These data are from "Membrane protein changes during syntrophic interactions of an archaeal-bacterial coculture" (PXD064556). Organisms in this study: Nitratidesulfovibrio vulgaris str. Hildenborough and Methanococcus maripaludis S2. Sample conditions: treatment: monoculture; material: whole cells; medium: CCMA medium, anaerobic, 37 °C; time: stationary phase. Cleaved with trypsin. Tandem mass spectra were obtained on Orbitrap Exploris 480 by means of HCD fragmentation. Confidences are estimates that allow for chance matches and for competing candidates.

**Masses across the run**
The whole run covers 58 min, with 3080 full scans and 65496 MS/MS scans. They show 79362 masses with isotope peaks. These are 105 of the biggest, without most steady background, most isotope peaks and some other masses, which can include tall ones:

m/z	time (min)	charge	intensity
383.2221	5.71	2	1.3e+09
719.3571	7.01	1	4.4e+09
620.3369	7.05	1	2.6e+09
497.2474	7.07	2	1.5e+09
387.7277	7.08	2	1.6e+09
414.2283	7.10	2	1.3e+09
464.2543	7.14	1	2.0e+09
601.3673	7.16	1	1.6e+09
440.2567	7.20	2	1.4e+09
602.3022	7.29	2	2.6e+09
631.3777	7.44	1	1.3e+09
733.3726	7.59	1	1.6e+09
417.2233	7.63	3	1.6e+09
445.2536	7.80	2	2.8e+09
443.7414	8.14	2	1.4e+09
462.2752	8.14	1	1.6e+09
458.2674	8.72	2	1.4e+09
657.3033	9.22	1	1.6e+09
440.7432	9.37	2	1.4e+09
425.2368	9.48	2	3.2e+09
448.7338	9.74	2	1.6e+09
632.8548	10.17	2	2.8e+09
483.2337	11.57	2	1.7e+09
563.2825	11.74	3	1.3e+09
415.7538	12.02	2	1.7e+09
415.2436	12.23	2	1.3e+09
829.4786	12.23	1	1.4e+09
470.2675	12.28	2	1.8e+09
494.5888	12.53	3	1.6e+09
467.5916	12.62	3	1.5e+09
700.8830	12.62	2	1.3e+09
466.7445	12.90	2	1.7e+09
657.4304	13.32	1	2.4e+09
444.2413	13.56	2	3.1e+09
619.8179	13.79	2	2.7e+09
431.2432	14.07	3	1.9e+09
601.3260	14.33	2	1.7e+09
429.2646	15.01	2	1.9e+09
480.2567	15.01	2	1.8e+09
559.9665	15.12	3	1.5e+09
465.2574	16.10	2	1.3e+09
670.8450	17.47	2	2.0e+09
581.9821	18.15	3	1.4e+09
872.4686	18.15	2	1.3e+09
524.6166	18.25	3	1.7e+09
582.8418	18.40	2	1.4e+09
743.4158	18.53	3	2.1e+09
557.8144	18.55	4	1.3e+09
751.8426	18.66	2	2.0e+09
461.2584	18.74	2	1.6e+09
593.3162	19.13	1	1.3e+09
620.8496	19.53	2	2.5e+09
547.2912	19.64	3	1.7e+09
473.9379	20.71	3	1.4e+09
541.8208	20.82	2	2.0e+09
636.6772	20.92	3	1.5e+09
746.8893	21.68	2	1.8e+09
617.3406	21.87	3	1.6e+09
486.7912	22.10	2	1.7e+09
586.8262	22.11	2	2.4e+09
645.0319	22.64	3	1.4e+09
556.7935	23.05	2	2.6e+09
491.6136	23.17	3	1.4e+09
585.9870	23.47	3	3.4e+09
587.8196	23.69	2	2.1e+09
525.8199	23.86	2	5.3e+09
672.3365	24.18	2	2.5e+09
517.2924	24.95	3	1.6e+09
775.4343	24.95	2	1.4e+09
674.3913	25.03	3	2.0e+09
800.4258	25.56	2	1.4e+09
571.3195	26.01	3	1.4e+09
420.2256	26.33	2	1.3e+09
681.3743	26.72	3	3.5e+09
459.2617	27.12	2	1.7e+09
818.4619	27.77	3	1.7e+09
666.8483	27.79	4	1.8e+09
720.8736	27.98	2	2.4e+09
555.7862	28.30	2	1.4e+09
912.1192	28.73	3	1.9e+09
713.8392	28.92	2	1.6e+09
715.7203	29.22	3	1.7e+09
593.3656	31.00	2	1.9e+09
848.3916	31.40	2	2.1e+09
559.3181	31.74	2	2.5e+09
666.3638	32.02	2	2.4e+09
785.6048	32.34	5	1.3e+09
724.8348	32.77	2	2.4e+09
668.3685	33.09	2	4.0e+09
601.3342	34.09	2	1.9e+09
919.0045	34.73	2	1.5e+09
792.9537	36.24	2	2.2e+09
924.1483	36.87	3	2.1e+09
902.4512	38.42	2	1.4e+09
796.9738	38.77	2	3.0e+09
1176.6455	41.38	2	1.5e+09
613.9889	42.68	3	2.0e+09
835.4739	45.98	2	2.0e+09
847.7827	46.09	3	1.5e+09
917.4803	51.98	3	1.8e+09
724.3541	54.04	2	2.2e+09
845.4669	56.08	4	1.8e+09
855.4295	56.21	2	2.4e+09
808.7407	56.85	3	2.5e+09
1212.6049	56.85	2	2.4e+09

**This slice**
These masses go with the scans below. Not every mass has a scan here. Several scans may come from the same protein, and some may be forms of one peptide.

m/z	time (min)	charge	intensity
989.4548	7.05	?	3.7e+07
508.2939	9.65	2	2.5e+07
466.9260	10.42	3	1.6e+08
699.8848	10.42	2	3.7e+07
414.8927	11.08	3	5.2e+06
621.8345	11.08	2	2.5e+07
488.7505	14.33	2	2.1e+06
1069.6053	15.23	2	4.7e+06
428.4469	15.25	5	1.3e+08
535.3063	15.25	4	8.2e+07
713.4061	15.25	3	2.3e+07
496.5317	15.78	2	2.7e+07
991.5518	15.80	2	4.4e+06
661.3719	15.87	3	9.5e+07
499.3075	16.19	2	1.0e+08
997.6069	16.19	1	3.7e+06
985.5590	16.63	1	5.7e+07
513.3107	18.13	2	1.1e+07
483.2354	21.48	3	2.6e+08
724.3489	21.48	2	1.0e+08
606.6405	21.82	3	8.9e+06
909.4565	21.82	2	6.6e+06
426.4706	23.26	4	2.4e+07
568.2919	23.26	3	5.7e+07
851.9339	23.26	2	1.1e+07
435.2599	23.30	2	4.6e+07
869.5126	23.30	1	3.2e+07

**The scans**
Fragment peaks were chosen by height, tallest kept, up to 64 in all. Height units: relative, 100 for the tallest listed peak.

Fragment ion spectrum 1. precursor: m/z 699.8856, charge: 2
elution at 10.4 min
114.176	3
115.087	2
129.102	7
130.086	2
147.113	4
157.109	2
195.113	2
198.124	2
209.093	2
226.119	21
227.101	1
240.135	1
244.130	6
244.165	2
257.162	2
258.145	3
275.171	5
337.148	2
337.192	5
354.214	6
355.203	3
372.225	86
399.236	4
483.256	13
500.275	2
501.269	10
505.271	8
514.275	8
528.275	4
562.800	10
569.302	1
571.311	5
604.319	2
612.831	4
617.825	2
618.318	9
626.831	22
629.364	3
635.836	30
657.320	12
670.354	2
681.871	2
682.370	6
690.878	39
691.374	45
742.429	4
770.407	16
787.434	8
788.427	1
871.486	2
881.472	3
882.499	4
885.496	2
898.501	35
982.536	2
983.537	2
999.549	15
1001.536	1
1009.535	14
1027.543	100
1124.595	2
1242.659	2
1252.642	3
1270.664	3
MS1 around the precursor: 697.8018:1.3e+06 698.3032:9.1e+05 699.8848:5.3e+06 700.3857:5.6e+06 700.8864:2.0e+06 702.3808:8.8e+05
Sequence: RIEEELKEPQK
Reliability: 0.99
Source protein: Conserved hypothetical archaeal protein (MMP0091, Q6M127)
Peak identities:
129.102  y1-H2O
130.086  y1-NH3
147.113  y1
198.124  internal PQ-CO
209.093  internal EP-H2O
226.119  internal PQ
227.101  internal EP
257.162  y2-H2O
258.145  y2-NH3
275.171  y2
354.214  y3-H2O
372.225  y3
399.236  b3
483.256  y4-H2O
500.275  internal EELK
501.269  y4
505.271  b8-H2O(2+)
514.275  b8(2+)
528.275  b4
562.800  b9(2+)
612.831  y10-H2O(2+)
617.825  b10-H2O(2+)
618.318  b10-NH3(2+)
626.831  b10(2+)
629.364  y5
657.320  b5
690.878  prec-H2O(2+)
691.374  prec-NH3(2+)
770.407  b6
871.486  y7
881.472  b7-NH3
898.501  b7
999.549  a8
1009.535  b8-H2O
1027.543  b8
1124.595  b9
1242.659  y10

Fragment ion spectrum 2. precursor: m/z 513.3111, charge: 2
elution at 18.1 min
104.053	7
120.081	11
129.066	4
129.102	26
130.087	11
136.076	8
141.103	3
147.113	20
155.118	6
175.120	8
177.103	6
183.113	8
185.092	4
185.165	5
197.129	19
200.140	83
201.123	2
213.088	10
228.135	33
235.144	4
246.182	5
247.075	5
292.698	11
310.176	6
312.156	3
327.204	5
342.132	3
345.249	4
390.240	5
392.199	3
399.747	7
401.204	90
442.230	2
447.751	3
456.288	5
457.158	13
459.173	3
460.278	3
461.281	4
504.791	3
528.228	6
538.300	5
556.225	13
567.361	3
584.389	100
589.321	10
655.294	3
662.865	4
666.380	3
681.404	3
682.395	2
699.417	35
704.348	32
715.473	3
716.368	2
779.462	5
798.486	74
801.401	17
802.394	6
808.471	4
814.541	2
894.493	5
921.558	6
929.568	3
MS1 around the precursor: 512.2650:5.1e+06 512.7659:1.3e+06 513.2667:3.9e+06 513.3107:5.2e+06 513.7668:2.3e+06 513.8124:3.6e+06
Sequence: NIVDPLAKR
Reliability: 0.99
Source protein: Conserved hypothetical archaeal protein (MMP0091, Q6M127)
Peak identities:
175.120  y1
185.092  internal DP-CO
200.140  a2
213.088  internal DP
228.135  b2
292.698  y5(2+)
310.176  b3-NH3
312.156  internal VDP
327.204  b3
399.747  y7(2+)
442.230  b4
456.288  y8(2+)
504.791  prec-NH3(2+)
567.361  y5-NH3
584.389  y5
681.404  y6-H2O
682.395  y6-NH3
699.417  y6
798.486  y7

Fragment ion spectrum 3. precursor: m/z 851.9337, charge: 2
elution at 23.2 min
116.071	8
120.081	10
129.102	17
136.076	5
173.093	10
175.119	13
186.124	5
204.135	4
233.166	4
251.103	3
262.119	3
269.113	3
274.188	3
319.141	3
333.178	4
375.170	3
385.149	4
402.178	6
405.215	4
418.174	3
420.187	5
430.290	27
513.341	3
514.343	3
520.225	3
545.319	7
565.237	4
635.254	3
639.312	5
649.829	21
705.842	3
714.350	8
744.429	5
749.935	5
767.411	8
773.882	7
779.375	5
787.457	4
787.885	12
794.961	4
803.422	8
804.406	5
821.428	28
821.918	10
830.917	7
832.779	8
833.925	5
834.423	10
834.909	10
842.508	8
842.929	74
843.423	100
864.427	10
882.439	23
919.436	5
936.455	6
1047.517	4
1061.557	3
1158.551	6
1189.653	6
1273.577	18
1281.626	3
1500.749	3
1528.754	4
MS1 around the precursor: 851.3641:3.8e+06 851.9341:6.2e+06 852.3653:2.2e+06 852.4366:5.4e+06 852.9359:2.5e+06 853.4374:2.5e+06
Sequence: KFESFKDFEDRVR
Reliability: 0.99
Source protein: Conserved hypothetical archaeal protein (MMP0091, Q6M127)
Peak identities:
120.081  imm(F)
175.119  y1
274.188  y2
405.215  b3
430.290  y3
545.319  y4
639.312  b5
649.829  y10(2+)
705.842  y11-NH3(2+)
714.350  y11(2+)
767.411  b6
779.375  y12-NH3(2+)
787.885  y12(2+)
803.422  y6-H2O
804.406  y6-NH3
821.428  y6
842.929  prec-H2O(2+)
843.423  prec-NH3(2+)
864.427  b7-H2O
882.439  b7
919.436  y7-NH3
936.455  y7
1047.517  y8-NH3
1158.551  b9
1273.577  b10
1281.626  y10-NH3
1500.749  a12
1528.754  b12

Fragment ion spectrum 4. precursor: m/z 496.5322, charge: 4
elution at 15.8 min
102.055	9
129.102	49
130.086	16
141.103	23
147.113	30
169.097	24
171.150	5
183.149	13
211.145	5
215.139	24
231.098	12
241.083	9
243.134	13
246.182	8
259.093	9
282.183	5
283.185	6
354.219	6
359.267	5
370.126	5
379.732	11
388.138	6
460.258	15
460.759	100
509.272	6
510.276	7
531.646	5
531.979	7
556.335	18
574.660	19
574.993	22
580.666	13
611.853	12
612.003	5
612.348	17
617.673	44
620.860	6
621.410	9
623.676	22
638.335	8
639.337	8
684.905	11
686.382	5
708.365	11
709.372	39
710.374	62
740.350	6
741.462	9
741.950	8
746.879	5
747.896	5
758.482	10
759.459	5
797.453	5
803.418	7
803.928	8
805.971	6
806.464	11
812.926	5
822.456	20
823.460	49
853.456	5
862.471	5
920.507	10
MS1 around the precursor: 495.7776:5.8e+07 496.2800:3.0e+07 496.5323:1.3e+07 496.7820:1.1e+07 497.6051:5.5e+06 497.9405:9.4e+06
Sequence: IEEELKEPQKHYVLVK picked at isotope +1
Reliability: 0.99
Source protein: Conserved hypothetical archaeal protein (MMP0091, Q6M127)
Peak identities:
102.055  imm(E)
129.102  y1-H2O
130.086  y1-NH3
147.113  y1
215.139  a2
243.134  b2
246.182  y2
359.267  y3
370.126  internal EEE-H2O
379.732  y6(2+)
388.138  internal EEE
556.335  y9(2+)
580.666  y14(3+)
611.853  y10-H2O(2+)
612.348  y10-NH3(2+)
620.860  y10(2+)
623.676  y15(3+)
684.905  y11(2+)
797.453  y13-NH3(2+)
803.418  b13-H2O(2+)
805.971  y13(2+)

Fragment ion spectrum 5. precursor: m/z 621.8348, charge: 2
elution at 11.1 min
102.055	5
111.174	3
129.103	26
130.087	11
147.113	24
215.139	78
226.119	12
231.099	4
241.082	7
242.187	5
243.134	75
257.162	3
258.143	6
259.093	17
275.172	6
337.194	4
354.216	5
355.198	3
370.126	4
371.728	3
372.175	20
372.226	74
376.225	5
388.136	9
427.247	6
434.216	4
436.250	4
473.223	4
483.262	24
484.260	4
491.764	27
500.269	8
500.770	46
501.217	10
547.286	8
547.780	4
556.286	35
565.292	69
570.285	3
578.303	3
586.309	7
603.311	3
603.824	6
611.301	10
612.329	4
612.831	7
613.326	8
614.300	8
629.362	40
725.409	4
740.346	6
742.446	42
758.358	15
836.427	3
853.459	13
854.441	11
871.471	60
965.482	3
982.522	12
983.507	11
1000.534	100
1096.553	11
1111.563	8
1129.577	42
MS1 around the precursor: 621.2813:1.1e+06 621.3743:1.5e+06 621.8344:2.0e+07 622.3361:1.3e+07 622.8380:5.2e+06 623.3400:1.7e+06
Relative to scan 1, the neutral mass is about 156.10 Da lighter. Recurring here: scan 1's y1, y2, y3 and y5. Shifted by that mass: that scan's b3 to 243.134 (b2 here), b4 to 372.175 (b3 here), b5 to 501.217 (b4 here), b6 to 614.300 (b5 here).
Sequence: IEEELKEPQK
Reliability: 0.99
Source protein: Conserved hypothetical archaeal protein (MMP0091, Q6M127)
Peak identities:
102.055  imm(E)
129.103  y1-H2O
130.087  y1-NH3
147.113  y1
215.139  a2
226.119  internal PQ
231.099  internal EE-CO
241.082  internal EE-H2O
242.187  internal LK
243.134  b2
257.162  y2-H2O
258.143  y2-NH3
259.093  internal EE
275.172  y2
354.216  y3-H2O
355.198  y3-NH3
370.126  internal EEE-H2O
371.728  y6(2+)
372.175  b3
372.226  y3
388.136  internal EEE
427.247  y7-H2O(2+)
436.250  y7(2+)
473.223  a4
483.262  y4-H2O
491.764  y8-H2O(2+)
500.269  internal EELK
500.770  y8(2+)
501.217  b4
556.286  y9-H2O(2+)
565.292  y9(2+)
586.309  a5
612.831  prec-H2O(2+)
613.326  prec-NH3(2+)
614.300  b5
629.362  y5
742.446  y6
982.522  y8-H2O
983.507  y8-NH3
1000.534  y8
1096.553  b9
1111.563  y9-H2O
1129.577  y9

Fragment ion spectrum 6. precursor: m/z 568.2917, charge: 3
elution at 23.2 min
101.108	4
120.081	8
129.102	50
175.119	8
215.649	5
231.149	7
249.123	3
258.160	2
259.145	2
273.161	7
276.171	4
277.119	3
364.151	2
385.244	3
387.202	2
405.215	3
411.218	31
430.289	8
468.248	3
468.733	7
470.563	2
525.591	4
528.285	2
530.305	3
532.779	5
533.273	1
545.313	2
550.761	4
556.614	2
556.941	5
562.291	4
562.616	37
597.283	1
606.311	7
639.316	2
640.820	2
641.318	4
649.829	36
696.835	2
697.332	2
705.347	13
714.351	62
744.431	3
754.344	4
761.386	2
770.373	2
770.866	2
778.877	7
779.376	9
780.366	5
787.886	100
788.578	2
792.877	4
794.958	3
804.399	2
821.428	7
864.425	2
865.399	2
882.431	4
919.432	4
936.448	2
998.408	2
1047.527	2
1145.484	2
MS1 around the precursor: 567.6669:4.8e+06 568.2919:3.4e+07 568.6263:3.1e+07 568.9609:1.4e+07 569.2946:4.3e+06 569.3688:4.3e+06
The same neutral mass as scan 3, at another charge and at about the same time. Recurring here: that scan's y1, y3, y4, y6, y7, y10(2+), y11(2+) and y12(2+).
Sequence: KFESFKDFEDRVR
Reliability: 0.99
Source protein: Conserved hypothetical archaeal protein (MMP0091, Q6M127)
Peak identities:
101.108  a1
120.081  imm(F)
175.119  y1
215.649  y3(2+)
249.123  internal FE-CO
258.160  b2-H2O
259.145  b2-NH3
273.161  y4(2+)
276.171  b2
277.119  internal FE
364.151  internal FES
387.202  b3-H2O
405.215  b3
411.218  y6(2+)
430.289  y3
468.733  y7(2+)
525.591  y12(3+)
528.285  y4-NH3
532.779  y8(2+)
545.313  y4
562.291  prec-H2O(3+)
562.616  prec-NH3(3+)
606.311  y9(2+)
639.316  b5
640.820  y10-H2O(2+)
641.318  y10-NH3(2+)
649.829  y10(2+)
705.347  y11-H2O(2+)
714.351  y11(2+)
778.877  y12-H2O(2+)
779.376  y12-NH3(2+)
787.886  y12(2+)
804.399  y6-NH3
821.428  y6
864.425  b7-H2O
865.399  b7-NH3
882.431  b7
919.432  y7-NH3
936.448  y7
1047.527  y8-NH3

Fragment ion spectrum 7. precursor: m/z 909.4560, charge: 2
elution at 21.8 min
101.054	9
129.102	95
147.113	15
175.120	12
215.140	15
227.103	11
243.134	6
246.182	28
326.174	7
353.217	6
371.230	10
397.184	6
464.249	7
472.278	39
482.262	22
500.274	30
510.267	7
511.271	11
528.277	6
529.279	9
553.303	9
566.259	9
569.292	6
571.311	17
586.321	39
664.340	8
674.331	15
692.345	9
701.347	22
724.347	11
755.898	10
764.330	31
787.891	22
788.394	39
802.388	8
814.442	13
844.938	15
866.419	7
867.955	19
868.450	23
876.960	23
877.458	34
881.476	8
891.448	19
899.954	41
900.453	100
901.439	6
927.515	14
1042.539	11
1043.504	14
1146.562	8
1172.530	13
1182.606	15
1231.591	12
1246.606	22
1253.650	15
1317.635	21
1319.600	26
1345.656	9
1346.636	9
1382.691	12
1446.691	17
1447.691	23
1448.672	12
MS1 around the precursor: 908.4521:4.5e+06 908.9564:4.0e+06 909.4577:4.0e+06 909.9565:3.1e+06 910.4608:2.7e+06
Sequence: EIKKFESFKDFEDR
Reliability: 0.95
Source protein: Conserved hypothetical archaeal protein (MMP0091, Q6M127)
Peak identities:
175.120  y1
215.140  a2
243.134  b2
353.217  b3-H2O
371.230  b3
566.259  y4
724.347  y11(2+)
788.394  y12(2+)
844.938  y13(2+)
900.453  prec-H2O(2+)
1172.530  y9
1319.600  y10
1382.691  b11-NH3
1447.691  y11
Apparently also in the isolation window: ELKEAGM[Oxidation]DLIDNPEVK [z=2] - y1 147.113, y2 246.182, y4 472.278, b4 500.274, b5 571.311, y5 586.321, y6 701.347, y8 927.515, y9 1042.539, b11 1231.591, y11 1246.606, y12 1317.635, y13 1446.691

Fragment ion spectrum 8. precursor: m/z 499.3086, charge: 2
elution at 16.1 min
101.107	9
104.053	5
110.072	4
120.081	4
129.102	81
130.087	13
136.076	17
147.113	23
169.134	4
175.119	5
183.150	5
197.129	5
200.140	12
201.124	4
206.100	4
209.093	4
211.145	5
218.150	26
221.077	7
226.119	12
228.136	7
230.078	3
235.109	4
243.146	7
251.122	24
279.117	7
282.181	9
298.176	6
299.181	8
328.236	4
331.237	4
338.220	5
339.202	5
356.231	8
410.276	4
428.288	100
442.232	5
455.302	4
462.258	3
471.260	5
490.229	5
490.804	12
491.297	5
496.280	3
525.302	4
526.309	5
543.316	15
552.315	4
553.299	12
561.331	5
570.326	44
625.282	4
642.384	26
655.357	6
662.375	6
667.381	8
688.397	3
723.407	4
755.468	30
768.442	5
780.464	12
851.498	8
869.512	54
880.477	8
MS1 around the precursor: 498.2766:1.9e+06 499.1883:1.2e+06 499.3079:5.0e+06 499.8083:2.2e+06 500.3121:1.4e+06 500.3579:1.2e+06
Sequence: KNIVDPLAK
Reliability: 0.99
Source protein: Conserved hypothetical archaeal protein (MMP0091, Q6M127)
Peak identities:
101.107  a1
129.102  y1-H2O
130.087  y1-NH3
147.113  y1
183.150  internal PL-CO
200.140  y2-H2O
201.124  y2-NH3
211.145  internal PL
218.150  y2
226.119  b2-NH3
228.136  internal NI
243.146  b2
282.181  internal PLA
328.236  a3
331.237  y3
338.220  b3-H2O
339.202  b3-NH3
356.231  b3
410.276  y4-H2O
428.288  y4
442.232  internal NIVD
455.302  b4
525.302  y5-H2O
543.316  y5
552.315  b5-H2O
553.299  b5-NH3
570.326  b5
642.384  y6
667.381  b6
755.468  y7
780.464  b7
851.498  b8
869.512  y8

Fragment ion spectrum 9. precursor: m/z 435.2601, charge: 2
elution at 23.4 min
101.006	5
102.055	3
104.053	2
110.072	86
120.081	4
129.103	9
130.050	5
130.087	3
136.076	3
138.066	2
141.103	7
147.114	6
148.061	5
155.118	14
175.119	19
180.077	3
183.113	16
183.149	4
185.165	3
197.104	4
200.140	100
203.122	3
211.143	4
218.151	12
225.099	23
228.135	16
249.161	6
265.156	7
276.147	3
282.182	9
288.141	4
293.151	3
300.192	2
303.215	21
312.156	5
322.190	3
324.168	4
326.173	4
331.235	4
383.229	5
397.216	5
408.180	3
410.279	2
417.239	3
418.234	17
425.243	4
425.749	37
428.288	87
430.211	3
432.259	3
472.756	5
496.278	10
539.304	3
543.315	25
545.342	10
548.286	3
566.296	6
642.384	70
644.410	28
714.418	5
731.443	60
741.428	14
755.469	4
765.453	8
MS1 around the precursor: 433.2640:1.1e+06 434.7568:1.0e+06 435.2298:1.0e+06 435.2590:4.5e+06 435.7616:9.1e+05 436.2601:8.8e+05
Compared with scan 8, this peptide measures about 128.10 Da lighter. The peaks in common include that scan's y1, y2, y3, y4, y5, y6 and y7. Moved by the same mass: that scan's b3 to 228.135 (b2 here).
Sequence: NIVDPLAK
Reliability: 0.99
Source protein: Conserved hypothetical archaeal protein (MMP0091, Q6M127)
Peak identities:
129.103  y1-H2O
130.087  y1-NH3
147.114  y1
200.140  a2
218.151  y2
228.135  b2
282.182  internal PLA
312.156  internal VDP
326.173  internal DPL
331.235  y3
410.279  y4-H2O
425.243  internal IVDP
428.288  y4
543.315  y5
642.384  y6
755.469  y7

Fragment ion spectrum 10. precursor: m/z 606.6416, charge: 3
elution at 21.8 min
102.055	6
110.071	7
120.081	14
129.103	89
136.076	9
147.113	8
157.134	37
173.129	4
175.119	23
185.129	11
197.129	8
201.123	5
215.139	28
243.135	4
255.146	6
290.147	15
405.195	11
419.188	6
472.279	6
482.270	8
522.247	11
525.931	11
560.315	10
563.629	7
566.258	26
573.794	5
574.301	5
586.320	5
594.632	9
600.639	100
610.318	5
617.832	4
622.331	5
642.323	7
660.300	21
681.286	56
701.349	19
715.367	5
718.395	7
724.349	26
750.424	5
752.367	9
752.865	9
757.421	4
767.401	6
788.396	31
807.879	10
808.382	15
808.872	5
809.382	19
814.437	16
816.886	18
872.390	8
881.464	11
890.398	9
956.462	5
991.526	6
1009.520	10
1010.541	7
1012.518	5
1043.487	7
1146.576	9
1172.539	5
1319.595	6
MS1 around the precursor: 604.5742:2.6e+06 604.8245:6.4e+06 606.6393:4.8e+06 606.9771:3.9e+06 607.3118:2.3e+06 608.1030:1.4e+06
Same neutral mass as scan 7, in a different charge state and at about the same time. Recurring here: scan 7's b2, y1, y4, y9, y10, y11(2+) and y12(2+).
Sequence: EIKKFESFKDFEDR
Reliability: 0.99
Source protein: Conserved hypothetical archaeal protein (MMP0091, Q6M127)
Peak identities:
102.055  a1
120.081  imm(F)
175.119  y1
215.139  a2
243.135  b2
290.147  y2
405.195  y6(2+)
419.188  y3
522.247  y8(2+)
525.931  y12(3+)
560.315  b9-H2O(2+)
563.629  y13(3+)
566.258  y4
600.639  prec-H2O(3+)
617.832  b10-H2O(2+)
660.300  y10(2+)
681.286  y5
724.349  y11(2+)
757.421  b6-H2O
788.396  y12(2+)
809.382  y6
956.462  y7
991.526  b8-H2O
1043.487  y8
1172.539  y9
1319.595  y10
Apparently also in the isolation window: AIEGYHHQYAEVIMR [z=3] - b2 185.129, y6 718.395, b7 808.382, y7 881.464, y8 1009.520, y9 1146.576

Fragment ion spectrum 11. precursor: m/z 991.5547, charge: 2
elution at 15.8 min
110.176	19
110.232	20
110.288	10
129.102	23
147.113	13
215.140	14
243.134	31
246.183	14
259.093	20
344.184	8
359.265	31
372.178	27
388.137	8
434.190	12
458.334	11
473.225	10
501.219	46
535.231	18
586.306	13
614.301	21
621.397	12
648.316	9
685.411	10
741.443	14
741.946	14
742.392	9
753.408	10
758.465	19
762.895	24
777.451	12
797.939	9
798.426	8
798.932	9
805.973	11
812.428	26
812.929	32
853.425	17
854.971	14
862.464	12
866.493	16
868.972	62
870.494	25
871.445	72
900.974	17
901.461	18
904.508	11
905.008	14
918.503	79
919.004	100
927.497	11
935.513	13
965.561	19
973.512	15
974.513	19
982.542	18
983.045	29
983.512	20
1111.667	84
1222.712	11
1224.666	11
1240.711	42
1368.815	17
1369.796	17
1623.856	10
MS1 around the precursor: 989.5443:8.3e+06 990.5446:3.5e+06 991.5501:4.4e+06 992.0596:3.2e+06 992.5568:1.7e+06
Relative to scan 5, this peptide measures about 739.44 Da heavier. Recurring here: that scan's b2, b3, b4, b5 and y1. Moved by the same mass, divided by the ion's charge: scan 5's y3 to 1111.667 (y9 here), y5 to 1368.815 (y11 here), y6(2+) to 741.443 (y12(2+) here), y7(2+) to 805.973 (y13(2+) here), y8(2+) to 870.494 (y14(2+) here).
Sequence: IEEELKEPQKHYVLVK
Reliability: 0.99
Source protein: Conserved hypothetical archaeal protein (MMP0091, Q6M127)
Peak identities:
129.102  y1-H2O
147.113  y1
215.140  a2
243.134  b2
246.183  y2
259.093  internal EE
344.184  a3
359.265  y3
372.178  b3
388.137  internal EEE
458.334  y4
473.225  a4
501.219  b4
614.301  b5
621.397  y5
741.443  y12(2+)
741.946  y12(2+) isotope
742.392  b6
753.408  internal PQKHYV
758.465  y6
762.895  b12(2+)
805.973  y13(2+)
812.428  b13(2+)
812.929  b13(2+) isotope
853.425  b7-H2O
868.972  b14(2+)
870.494  y14(2+)
871.445  b7
918.503  b15(2+)
919.004  b15(2+) isotope
982.542  prec-H2O(2+)
983.045  prec-NH3(2+)
1111.667  y9
1222.712  y10-H2O
1224.666  b10
1240.711  y10
1368.815  y11
1623.856  b13

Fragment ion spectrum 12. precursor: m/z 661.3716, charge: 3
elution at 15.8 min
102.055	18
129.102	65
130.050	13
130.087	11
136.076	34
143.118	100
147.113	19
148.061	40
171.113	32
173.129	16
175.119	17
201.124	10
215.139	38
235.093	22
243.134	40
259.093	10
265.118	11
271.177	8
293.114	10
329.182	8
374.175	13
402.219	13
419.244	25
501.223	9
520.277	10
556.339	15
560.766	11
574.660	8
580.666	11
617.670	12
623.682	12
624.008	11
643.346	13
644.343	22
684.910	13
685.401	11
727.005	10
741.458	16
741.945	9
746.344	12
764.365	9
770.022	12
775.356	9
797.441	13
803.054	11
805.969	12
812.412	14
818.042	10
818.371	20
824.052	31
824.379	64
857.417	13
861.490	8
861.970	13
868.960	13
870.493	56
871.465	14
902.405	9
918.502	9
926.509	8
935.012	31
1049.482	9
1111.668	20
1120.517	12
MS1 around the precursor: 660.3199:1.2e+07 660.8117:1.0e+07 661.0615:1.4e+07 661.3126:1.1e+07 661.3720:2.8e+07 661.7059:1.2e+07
Same neutral mass as scan 11, in a different charge state and at about the same time. Recurring here: scan 11's b4, b14(2+), b15(2+), y1, y9, y12(2+), y13(2+) and y14(2+).
Sequence: IEEELKEPQKHYVLVK
Reliability: 0.99
Source protein: Conserved hypothetical archaeal protein (MMP0091, Q6M127)
Peak identities:
102.055  imm(E)
129.102  y1-H2O
130.087  y1-NH3
136.076  imm(Y)
147.113  y1
215.139  a2
243.134  b2
501.223  b4
556.339  y9(2+)
580.666  y14(3+)
623.682  y15(3+)
684.910  y11(2+)
741.458  y12(2+)
805.969  y13(2+)
861.490  y14-H2O(2+)
861.970  y14-NH3(2+)
868.960  b14(2+)
870.493  y14(2+)
918.502  b15(2+)
926.509  y15-NH3(2+)
935.012  y15(2+)
1111.668  y9

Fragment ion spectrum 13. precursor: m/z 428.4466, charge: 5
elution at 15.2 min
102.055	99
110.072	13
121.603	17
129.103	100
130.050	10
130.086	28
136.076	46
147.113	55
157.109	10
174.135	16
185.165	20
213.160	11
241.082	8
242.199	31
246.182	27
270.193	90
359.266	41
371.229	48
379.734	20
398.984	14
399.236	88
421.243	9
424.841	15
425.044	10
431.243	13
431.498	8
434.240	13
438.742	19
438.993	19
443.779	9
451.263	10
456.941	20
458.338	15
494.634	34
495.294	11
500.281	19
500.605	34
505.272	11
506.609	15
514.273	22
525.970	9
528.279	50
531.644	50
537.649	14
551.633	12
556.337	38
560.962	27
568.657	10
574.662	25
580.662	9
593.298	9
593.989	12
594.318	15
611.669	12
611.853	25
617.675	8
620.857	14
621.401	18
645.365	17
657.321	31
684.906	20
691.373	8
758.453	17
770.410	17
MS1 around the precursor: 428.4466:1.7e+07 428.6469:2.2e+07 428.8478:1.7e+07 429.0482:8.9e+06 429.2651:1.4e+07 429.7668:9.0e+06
Compared with scan 11, the neutral mass is about 156.10 Da heavier. The peaks in common include scan 11's y1, y2, y3, y4, y5 and y6. Shifted by that mass: that scan's b2 to 399.236 (b3 here), b3 to 528.279 (b4 here), b4 to 657.321 (b5 here), b5 to 770.410 (b6 here).
Sequence: RIEEELKEPQKHYVLVK
Reliability: 0.99
Source protein: Conserved hypothetical archaeal protein (MMP0091, Q6M127)
Peak identities:
102.055  imm(E)
110.072  imm(H)
129.103  y1-H2O
130.086  y1-NH3
136.076  imm(Y)
147.113  y1
185.165  internal VL-CO
213.160  internal VL
242.199  a2
246.182  y2
270.193  b2
359.266  y3
371.229  y9(3+)
379.734  y6(2+)
399.236  b3
424.841  prec-H2O(5+)
425.044  prec-NH3(5+)
443.779  y7(2+)
456.941  y11(3+)
458.338  y4
494.634  y12(3+)
500.281  a4
505.272  b8-H2O(2+)
506.609  b12(3+)
514.273  b8(2+)
528.279  b4
537.649  y13(3+)
556.337  y9(2+)
560.962  b13(3+)
580.662  y14(3+)
593.989  b14(3+)
594.318  b14(3+) isotope
611.853  y10-H2O(2+)
620.857  y10(2+)
621.401  y5
657.321  b5
684.906  y11(2+)
758.453  y6
770.410  b6

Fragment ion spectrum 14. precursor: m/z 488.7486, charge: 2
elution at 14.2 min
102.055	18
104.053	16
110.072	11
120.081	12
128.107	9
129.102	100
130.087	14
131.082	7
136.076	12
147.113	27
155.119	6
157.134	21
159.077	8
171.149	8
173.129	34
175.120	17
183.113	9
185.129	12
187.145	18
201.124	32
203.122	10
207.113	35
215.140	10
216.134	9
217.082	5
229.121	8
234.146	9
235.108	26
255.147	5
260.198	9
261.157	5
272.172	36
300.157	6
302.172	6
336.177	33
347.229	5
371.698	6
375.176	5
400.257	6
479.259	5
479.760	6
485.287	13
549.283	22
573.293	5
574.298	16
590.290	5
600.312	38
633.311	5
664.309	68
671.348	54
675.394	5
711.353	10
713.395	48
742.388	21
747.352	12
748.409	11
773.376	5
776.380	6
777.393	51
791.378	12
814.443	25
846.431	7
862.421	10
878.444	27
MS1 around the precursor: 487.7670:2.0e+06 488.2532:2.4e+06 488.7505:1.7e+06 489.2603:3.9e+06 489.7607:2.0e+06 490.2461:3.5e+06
Sequence: SFAPGENVR
Reliability: 0.70
Source protein: RNA helicase (MMP0457, Q6M016), if the peptide is right
Peak identities:
102.055  imm(E)
120.081  imm(F)
175.120  y1
207.113  a2
235.108  b2
336.177  y6(2+)
371.698  y7(2+)
574.298  y5
671.348  y6
742.388  y7

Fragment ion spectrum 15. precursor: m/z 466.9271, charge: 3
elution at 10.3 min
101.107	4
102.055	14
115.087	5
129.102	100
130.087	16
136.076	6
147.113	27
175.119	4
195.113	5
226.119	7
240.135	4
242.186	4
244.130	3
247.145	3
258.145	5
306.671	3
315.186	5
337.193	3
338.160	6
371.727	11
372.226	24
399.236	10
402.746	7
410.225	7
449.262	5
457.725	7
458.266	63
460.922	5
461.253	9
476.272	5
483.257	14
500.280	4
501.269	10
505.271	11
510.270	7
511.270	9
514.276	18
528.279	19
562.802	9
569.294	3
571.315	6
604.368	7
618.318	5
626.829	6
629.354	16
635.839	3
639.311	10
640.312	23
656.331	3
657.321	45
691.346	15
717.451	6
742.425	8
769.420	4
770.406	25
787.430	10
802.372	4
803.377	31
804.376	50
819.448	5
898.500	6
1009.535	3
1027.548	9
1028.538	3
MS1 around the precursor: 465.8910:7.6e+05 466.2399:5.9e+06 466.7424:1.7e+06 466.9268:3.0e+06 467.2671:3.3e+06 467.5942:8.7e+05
The same neutral mass as scan 1, in a different charge state and at about the same time. The peaks in common include that scan's b7, b8, b8(2+), b9(2+), b10(2+), y1, y3 and y4.
Sequence: RIEEELKEPQK
Reliability: 0.99
Source protein: Conserved hypothetical archaeal protein (MMP0091, Q6M127)
Peak identities:
101.107  imm(K)
102.055  imm(E)
129.102  y1-H2O
130.087  y1-NH3
147.113  y1
226.119  internal PQ
242.186  internal LK
258.145  y2-NH3
306.671  y5-NH3(2+)
315.186  y5(2+)
371.727  y6(2+)
372.226  y3
399.236  b3
460.922  prec-H2O(3+)
461.253  prec-NH3(3+)
483.257  y4-H2O
500.280  a4
501.269  y4
505.271  b8-H2O(2+)
510.270  b4-H2O
514.276  b8(2+)
528.279  b4
562.802  b9(2+)
618.318  b10-NH3(2+)
626.829  b10(2+)
639.311  b5-H2O
657.321  b5
770.406  b6
898.500  b7
1009.535  b8-H2O
1027.548  b8

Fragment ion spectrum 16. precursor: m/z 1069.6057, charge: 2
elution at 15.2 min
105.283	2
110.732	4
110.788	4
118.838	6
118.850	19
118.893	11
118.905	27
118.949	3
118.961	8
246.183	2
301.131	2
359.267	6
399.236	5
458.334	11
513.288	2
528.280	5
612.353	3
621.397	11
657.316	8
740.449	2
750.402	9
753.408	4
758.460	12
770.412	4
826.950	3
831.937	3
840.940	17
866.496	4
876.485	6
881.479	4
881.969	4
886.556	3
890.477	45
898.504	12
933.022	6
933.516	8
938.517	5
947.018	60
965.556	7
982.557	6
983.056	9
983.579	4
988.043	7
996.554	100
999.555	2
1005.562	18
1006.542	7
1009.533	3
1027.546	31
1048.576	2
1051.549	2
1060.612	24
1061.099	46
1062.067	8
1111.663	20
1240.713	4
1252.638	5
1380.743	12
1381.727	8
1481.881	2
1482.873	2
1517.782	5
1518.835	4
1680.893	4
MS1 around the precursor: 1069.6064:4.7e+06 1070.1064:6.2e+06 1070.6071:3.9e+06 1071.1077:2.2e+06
The same neutral mass as scan 13, at another charge and at about the same time. Recurring here: scan 13's b4, b5, b6, y2, y3, y4, y5 and y6.
Sequence: RIEEELKEPQKHYVLVK
Reliability: 0.99
Source protein: Conserved hypothetical archaeal protein (MMP0091, Q6M127)
Peak identities:
246.183  y2
301.131  internal HY
359.267  y3
399.236  b3
458.334  y4
528.280  b4
612.353  y10-NH3(2+)
621.397  y5
657.316  b5
750.402  b12-H2O(2+)
753.408  internal PQKHYV
758.460  y6
770.412  b6
831.937  b13-H2O(2+)
840.940  b13(2+)
881.479  b7-NH3
881.969  b14-NH3(2+)
886.556  y7
890.477  b14(2+)
898.504  b7
938.517  b15-NH3(2+)
947.018  b15(2+)
982.557  y16-H2O(2+)
983.056  y16-NH3(2+)
988.043  b16-NH3(2+)
996.554  b16(2+)
999.555  a8
1009.533  b8-H2O
1027.546  b8
1060.612  prec-H2O(2+)
1061.099  prec-NH3(2+)
1111.663  y9
1240.713  y10
1380.743  b11
1481.881  y12
1482.873  y12 isotope
1680.893  b13

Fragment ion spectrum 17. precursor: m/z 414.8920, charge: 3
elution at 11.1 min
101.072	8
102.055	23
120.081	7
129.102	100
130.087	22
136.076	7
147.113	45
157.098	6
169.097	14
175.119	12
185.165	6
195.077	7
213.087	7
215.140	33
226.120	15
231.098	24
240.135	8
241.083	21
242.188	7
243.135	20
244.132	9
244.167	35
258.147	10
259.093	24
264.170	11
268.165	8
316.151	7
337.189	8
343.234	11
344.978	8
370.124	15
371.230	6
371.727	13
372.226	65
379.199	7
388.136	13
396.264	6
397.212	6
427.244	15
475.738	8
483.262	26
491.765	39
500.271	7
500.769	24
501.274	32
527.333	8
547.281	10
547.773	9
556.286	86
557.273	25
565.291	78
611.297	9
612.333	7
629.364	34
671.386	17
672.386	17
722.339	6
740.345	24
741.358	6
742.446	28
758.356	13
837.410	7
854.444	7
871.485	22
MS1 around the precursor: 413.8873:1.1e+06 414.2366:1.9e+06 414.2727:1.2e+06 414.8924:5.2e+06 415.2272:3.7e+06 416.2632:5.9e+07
Same neutral mass as scan 5, in a different charge state and at about the same time. Recurring here: that scan's b2, y1, y3, y5, y6, y6(2+), y8(2+) and y9(2+).
Sequence: IEEELKEPQK
Reliability: 0.99
Source protein: Conserved hypothetical archaeal protein (MMP0091, Q6M127)
Peak identities:
101.072  imm(Q)
102.055  imm(E)
129.102  y1-H2O
130.087  y1-NH3
147.113  y1
215.140  a2
226.120  internal PQ
231.098  internal EE-CO
241.083  internal EE-H2O
242.188  internal LK
243.135  b2
258.147  y2-NH3
259.093  internal EE
370.124  internal EEE-H2O
371.230  internal ELK
371.727  y6(2+)
372.226  y3
388.136  internal EEE
427.244  y7-H2O(2+)
483.262  y4-H2O
491.765  y8-H2O(2+)
500.271  internal EELK
500.769  y8(2+)
556.286  y9-H2O(2+)
565.291  y9(2+)
612.333  y5-NH3
629.364  y5
742.446  y6
871.485  y7

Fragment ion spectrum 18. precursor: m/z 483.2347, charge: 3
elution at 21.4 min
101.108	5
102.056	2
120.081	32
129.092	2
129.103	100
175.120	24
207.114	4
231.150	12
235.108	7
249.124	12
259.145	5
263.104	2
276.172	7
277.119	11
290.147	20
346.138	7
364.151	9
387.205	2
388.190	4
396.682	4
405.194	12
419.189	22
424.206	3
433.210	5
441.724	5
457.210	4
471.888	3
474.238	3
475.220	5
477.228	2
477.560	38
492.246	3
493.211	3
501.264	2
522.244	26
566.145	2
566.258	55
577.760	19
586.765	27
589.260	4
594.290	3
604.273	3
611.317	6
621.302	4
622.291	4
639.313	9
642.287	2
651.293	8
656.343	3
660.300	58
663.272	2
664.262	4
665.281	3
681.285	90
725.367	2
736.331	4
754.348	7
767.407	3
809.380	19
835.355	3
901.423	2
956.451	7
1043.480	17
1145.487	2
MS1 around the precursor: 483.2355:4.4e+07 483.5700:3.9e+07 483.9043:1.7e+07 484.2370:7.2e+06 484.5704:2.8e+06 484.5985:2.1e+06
Against scan 3, the neutral mass is about 255.17 Da lighter. Shared peaks include that scan's b5, b6 and y1. Shifted by that mass, divided by the ion's charge: scan 3's y4 to 290.147 (y2 here), y6 to 566.258 (y4 here), y7 to 681.285 (y5 here), y10(2+) to 522.244 (y8(2+) here), y11(2+) to 586.765 (y9(2+) here).
Sequence: KFESFKDFEDR
Reliability: 0.99
Source protein: Conserved hypothetical archaeal protein (MMP0091, Q6M127)
Peak identities:
101.108  a1
102.056  imm(E)
120.081  imm(F)
175.120  y1
207.114  internal SF-CO
235.108  internal SF
249.124  internal FE-CO
259.145  b2-NH3
263.104  internal DF
276.172  b2
277.119  internal FE
290.147  y2
346.138  internal FES-H2O
364.151  internal FES
387.205  b3-H2O
388.190  b3-NH3
396.682  y6-NH3(2+)
405.194  y6(2+)
419.189  y3
433.210  b7-NH3(2+)
441.724  b7(2+)
474.238  b4-H2O
475.220  b4-NH3
477.228  prec-H2O(3+)
477.560  prec-NH3(3+)
492.246  b4
522.244  y8(2+)
566.258  y4
577.760  y9-H2O(2+)
586.765  y9(2+)
611.317  a5
621.302  b5-H2O
622.291  b5-NH3
639.313  b5
651.293  y10-H2O(2+)
660.300  y10(2+)
663.272  y5-H2O
664.262  y5-NH3
681.285  y5
767.407  b6
809.380  y6
956.451  y7
1043.480  y8

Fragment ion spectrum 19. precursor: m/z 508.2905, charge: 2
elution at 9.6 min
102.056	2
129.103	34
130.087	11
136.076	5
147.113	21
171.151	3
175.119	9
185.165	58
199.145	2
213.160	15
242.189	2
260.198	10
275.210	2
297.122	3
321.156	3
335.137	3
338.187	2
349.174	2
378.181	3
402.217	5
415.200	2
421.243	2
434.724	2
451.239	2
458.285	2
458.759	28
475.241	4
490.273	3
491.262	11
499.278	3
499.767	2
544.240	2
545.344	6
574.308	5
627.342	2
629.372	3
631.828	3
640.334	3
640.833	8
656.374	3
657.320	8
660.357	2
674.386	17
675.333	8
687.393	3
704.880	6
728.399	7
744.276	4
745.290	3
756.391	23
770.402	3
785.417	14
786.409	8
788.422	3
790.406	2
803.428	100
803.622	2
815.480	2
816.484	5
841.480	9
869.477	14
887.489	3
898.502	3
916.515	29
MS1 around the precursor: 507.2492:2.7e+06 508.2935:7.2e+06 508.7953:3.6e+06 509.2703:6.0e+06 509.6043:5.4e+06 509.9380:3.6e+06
Sequence: VIEEREIK
Reliability: 0.90
Source protein: Conserved hypothetical archaeal protein (MMP0091, Q6M127)
Peak identities:
102.056  imm(E)
129.103  y1-H2O
130.087  y1-NH3
147.113  y1
185.165  a2
213.160  b2
242.189  y2-H2O
260.198  y2
402.217  y6(2+)
458.759  y7(2+)
544.240  internal EERE
545.344  y4
627.342  b5
656.374  y5-H2O
674.386  y5
728.399  a6
756.391  b6
785.417  y6-H2O
786.409  y6-NH3
803.428  y6
841.480  a7
869.477  b7
898.502  y7-H2O
916.515  y7

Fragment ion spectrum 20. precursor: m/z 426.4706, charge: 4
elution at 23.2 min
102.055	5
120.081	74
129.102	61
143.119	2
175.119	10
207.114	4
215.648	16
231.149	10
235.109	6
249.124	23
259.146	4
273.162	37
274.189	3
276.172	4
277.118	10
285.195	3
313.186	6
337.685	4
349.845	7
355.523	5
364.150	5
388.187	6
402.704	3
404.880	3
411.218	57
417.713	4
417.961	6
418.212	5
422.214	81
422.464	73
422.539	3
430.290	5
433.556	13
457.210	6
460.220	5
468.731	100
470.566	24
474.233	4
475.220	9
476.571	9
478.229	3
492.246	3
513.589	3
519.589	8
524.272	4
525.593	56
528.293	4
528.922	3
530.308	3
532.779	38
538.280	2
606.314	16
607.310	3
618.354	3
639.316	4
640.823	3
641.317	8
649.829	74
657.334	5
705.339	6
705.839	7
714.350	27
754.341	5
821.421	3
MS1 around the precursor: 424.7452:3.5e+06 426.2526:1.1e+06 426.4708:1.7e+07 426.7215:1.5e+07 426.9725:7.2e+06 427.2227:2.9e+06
The same neutral mass as scan 6, at another charge and at about the same time. Shared peaks include scan 6's y6, y6(2+), y7(2+), y8(2+), y9(2+), y10(2+), y11(2+) and y12(3+).
Sequence: KFESFKDFEDRVR
Reliability: 0.99
Source protein: Conserved hypothetical archaeal protein (MMP0091, Q6M127)
Peak identities:
102.055  imm(E)
120.081  imm(F)
175.119  y1
207.114  internal SF-CO
215.648  y3(2+)
235.109  internal SF
249.124  internal FE-CO
259.146  b2-NH3
273.162  y4(2+)
274.189  y2
276.172  b2
277.118  internal FE
337.685  y5(2+)
355.523  y8(3+)
364.150  internal FES
388.187  b3-NH3
402.704  y6-NH3(2+)
411.218  y6(2+)
422.214  prec-NH3(4+)
422.464  prec-NH3(4+) isotope
430.290  y3
433.556  y10(3+)
460.220  y7-NH3(2+)
468.731  y7(2+)
474.233  b4-H2O
475.220  b4-NH3
476.571  y11(3+)
478.229  internal SFKD
492.246  b4
525.593  y12(3+)
528.293  y4-NH3
532.779  y8(2+)
606.314  y9(2+)
639.316  b5
640.823  y10-H2O(2+)
641.317  y10-NH3(2+)
649.829  y10(2+)
657.334  y5-NH3
705.339  y11-H2O(2+)
705.839  y11-NH3(2+)
714.350  y11(2+)
821.421  y6

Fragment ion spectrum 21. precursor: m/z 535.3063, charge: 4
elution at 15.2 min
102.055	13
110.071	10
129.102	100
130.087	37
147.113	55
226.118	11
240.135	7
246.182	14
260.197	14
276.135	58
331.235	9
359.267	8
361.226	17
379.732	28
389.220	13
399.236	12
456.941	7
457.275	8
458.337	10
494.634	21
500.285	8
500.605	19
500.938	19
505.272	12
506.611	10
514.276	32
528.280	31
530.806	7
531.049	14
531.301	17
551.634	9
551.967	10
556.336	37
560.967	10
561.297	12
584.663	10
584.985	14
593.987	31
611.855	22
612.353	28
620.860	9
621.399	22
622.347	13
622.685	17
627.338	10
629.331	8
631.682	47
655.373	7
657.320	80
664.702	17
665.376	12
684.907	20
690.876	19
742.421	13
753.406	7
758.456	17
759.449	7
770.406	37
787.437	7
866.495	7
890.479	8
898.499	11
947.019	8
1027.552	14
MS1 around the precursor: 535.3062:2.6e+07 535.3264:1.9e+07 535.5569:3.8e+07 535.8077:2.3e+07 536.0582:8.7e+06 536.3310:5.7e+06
Same neutral mass as scan 13, in a different charge state and at about the same time. Recurring here: scan 13's y5, y6, y6(2+), y9(2+), y10(2+), y11(2+), y11(3+) and y12(3+).
Sequence: RIEEELKEPQKHYVLVK
Reliability: 0.99
Source protein: Conserved hypothetical archaeal protein (MMP0091, Q6M127)
Peak identities:
102.055  imm(E)
110.071  imm(H)
129.102  y1-H2O
130.087  y1-NH3
147.113  y1
226.118  internal PQ
246.182  y2
359.267  y3
379.732  y6(2+)
399.236  b3
456.941  y11(3+)
457.275  y11(3+) isotope
458.337  y4
494.634  y12(3+)
500.285  a4
505.272  b8-H2O(2+)
506.611  b12(3+)
514.276  b8(2+)
528.280  b4
530.806  prec-H2O(4+)
531.049  prec-NH3(4+)
531.301  prec-NH3(4+) isotope
556.336  y9(2+)
560.967  b13(3+)
561.297  b13(3+) isotope
593.987  b14(3+)
611.855  y10-H2O(2+)
612.353  y10-NH3(2+)
620.860  y10(2+)
621.399  y5
629.331  a5
631.682  b15(3+)
657.320  b5
664.702  b16(3+)
684.907  y11(2+)
690.876  b11(2+)
753.406  internal PQKHYV
758.456  y6
770.406  b6
890.479  b14(2+)
898.499  b7
947.019  b15(2+)
1027.552  b8

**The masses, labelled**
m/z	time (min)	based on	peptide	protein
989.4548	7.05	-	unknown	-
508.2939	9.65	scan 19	VIEEREIK	Conserved hypothetical archaeal protein (Q6M127)
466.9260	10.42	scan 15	RIEEELKEPQK	Conserved hypothetical archaeal protein (Q6M127)
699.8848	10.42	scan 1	RIEEELKEPQK	Conserved hypothetical archaeal protein (Q6M127)
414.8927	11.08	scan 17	IEEELKEPQK	Conserved hypothetical archaeal protein (Q6M127)
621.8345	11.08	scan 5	IEEELKEPQK	Conserved hypothetical archaeal protein (Q6M127)
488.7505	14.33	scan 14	SFAPGENVR (uncertain)	RNA helicase (Q6M016), if the peptide is right
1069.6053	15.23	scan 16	RIEEELKEPQKHYVLVK	Conserved hypothetical archaeal protein (Q6M127)
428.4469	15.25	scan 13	RIEEELKEPQKHYVLVK	Conserved hypothetical archaeal protein (Q6M127)
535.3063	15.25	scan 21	RIEEELKEPQKHYVLVK	Conserved hypothetical archaeal protein (Q6M127)
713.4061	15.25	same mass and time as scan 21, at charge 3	RIEEELKEPQKHYVLVK	Conserved hypothetical archaeal protein (Q6M127)
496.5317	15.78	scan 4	IEEELKEPQKHYVLVK picked at isotope +1	Conserved hypothetical archaeal protein (Q6M127)
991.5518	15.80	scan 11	IEEELKEPQKHYVLVK	Conserved hypothetical archaeal protein (Q6M127)
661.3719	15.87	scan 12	IEEELKEPQKHYVLVK	Conserved hypothetical archaeal protein (Q6M127)
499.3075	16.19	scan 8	KNIVDPLAK	Conserved hypothetical archaeal protein (Q6M127)
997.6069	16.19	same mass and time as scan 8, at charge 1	KNIVDPLAK	Conserved hypothetical archaeal protein (Q6M127)
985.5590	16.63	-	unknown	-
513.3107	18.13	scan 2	NIVDPLAKR	Conserved hypothetical archaeal protein (Q6M127)
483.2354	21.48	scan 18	KFESFKDFEDR	Conserved hypothetical archaeal protein (Q6M127)
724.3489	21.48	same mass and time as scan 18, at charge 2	KFESFKDFEDR	Conserved hypothetical archaeal protein (Q6M127)
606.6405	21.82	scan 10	EIKKFESFKDFEDR	Conserved hypothetical archaeal protein (Q6M127)
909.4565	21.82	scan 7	EIKKFESFKDFEDR	Conserved hypothetical archaeal protein (Q6M127)
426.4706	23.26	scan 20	KFESFKDFEDRVR	Conserved hypothetical archaeal protein (Q6M127)
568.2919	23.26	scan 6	KFESFKDFEDRVR	Conserved hypothetical archaeal protein (Q6M127)
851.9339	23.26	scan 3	KFESFKDFEDRVR	Conserved hypothetical archaeal protein (Q6M127)
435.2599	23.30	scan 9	NIVDPLAK	Conserved hypothetical archaeal protein (Q6M127)
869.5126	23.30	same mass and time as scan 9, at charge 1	NIVDPLAK	Conserved hypothetical archaeal protein (Q6M127)

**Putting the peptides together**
- Scans 1, 2, 3, 4, 5, 6, 7, 8, 9, 10, 11, 12, 13, 15, 16, 17, 18, 19, 20 and 21: 11 peptides of Conserved hypothetical archaeal protein (MMP0091, Q6M127). These scans cover residues 143-189 of its 194 residues.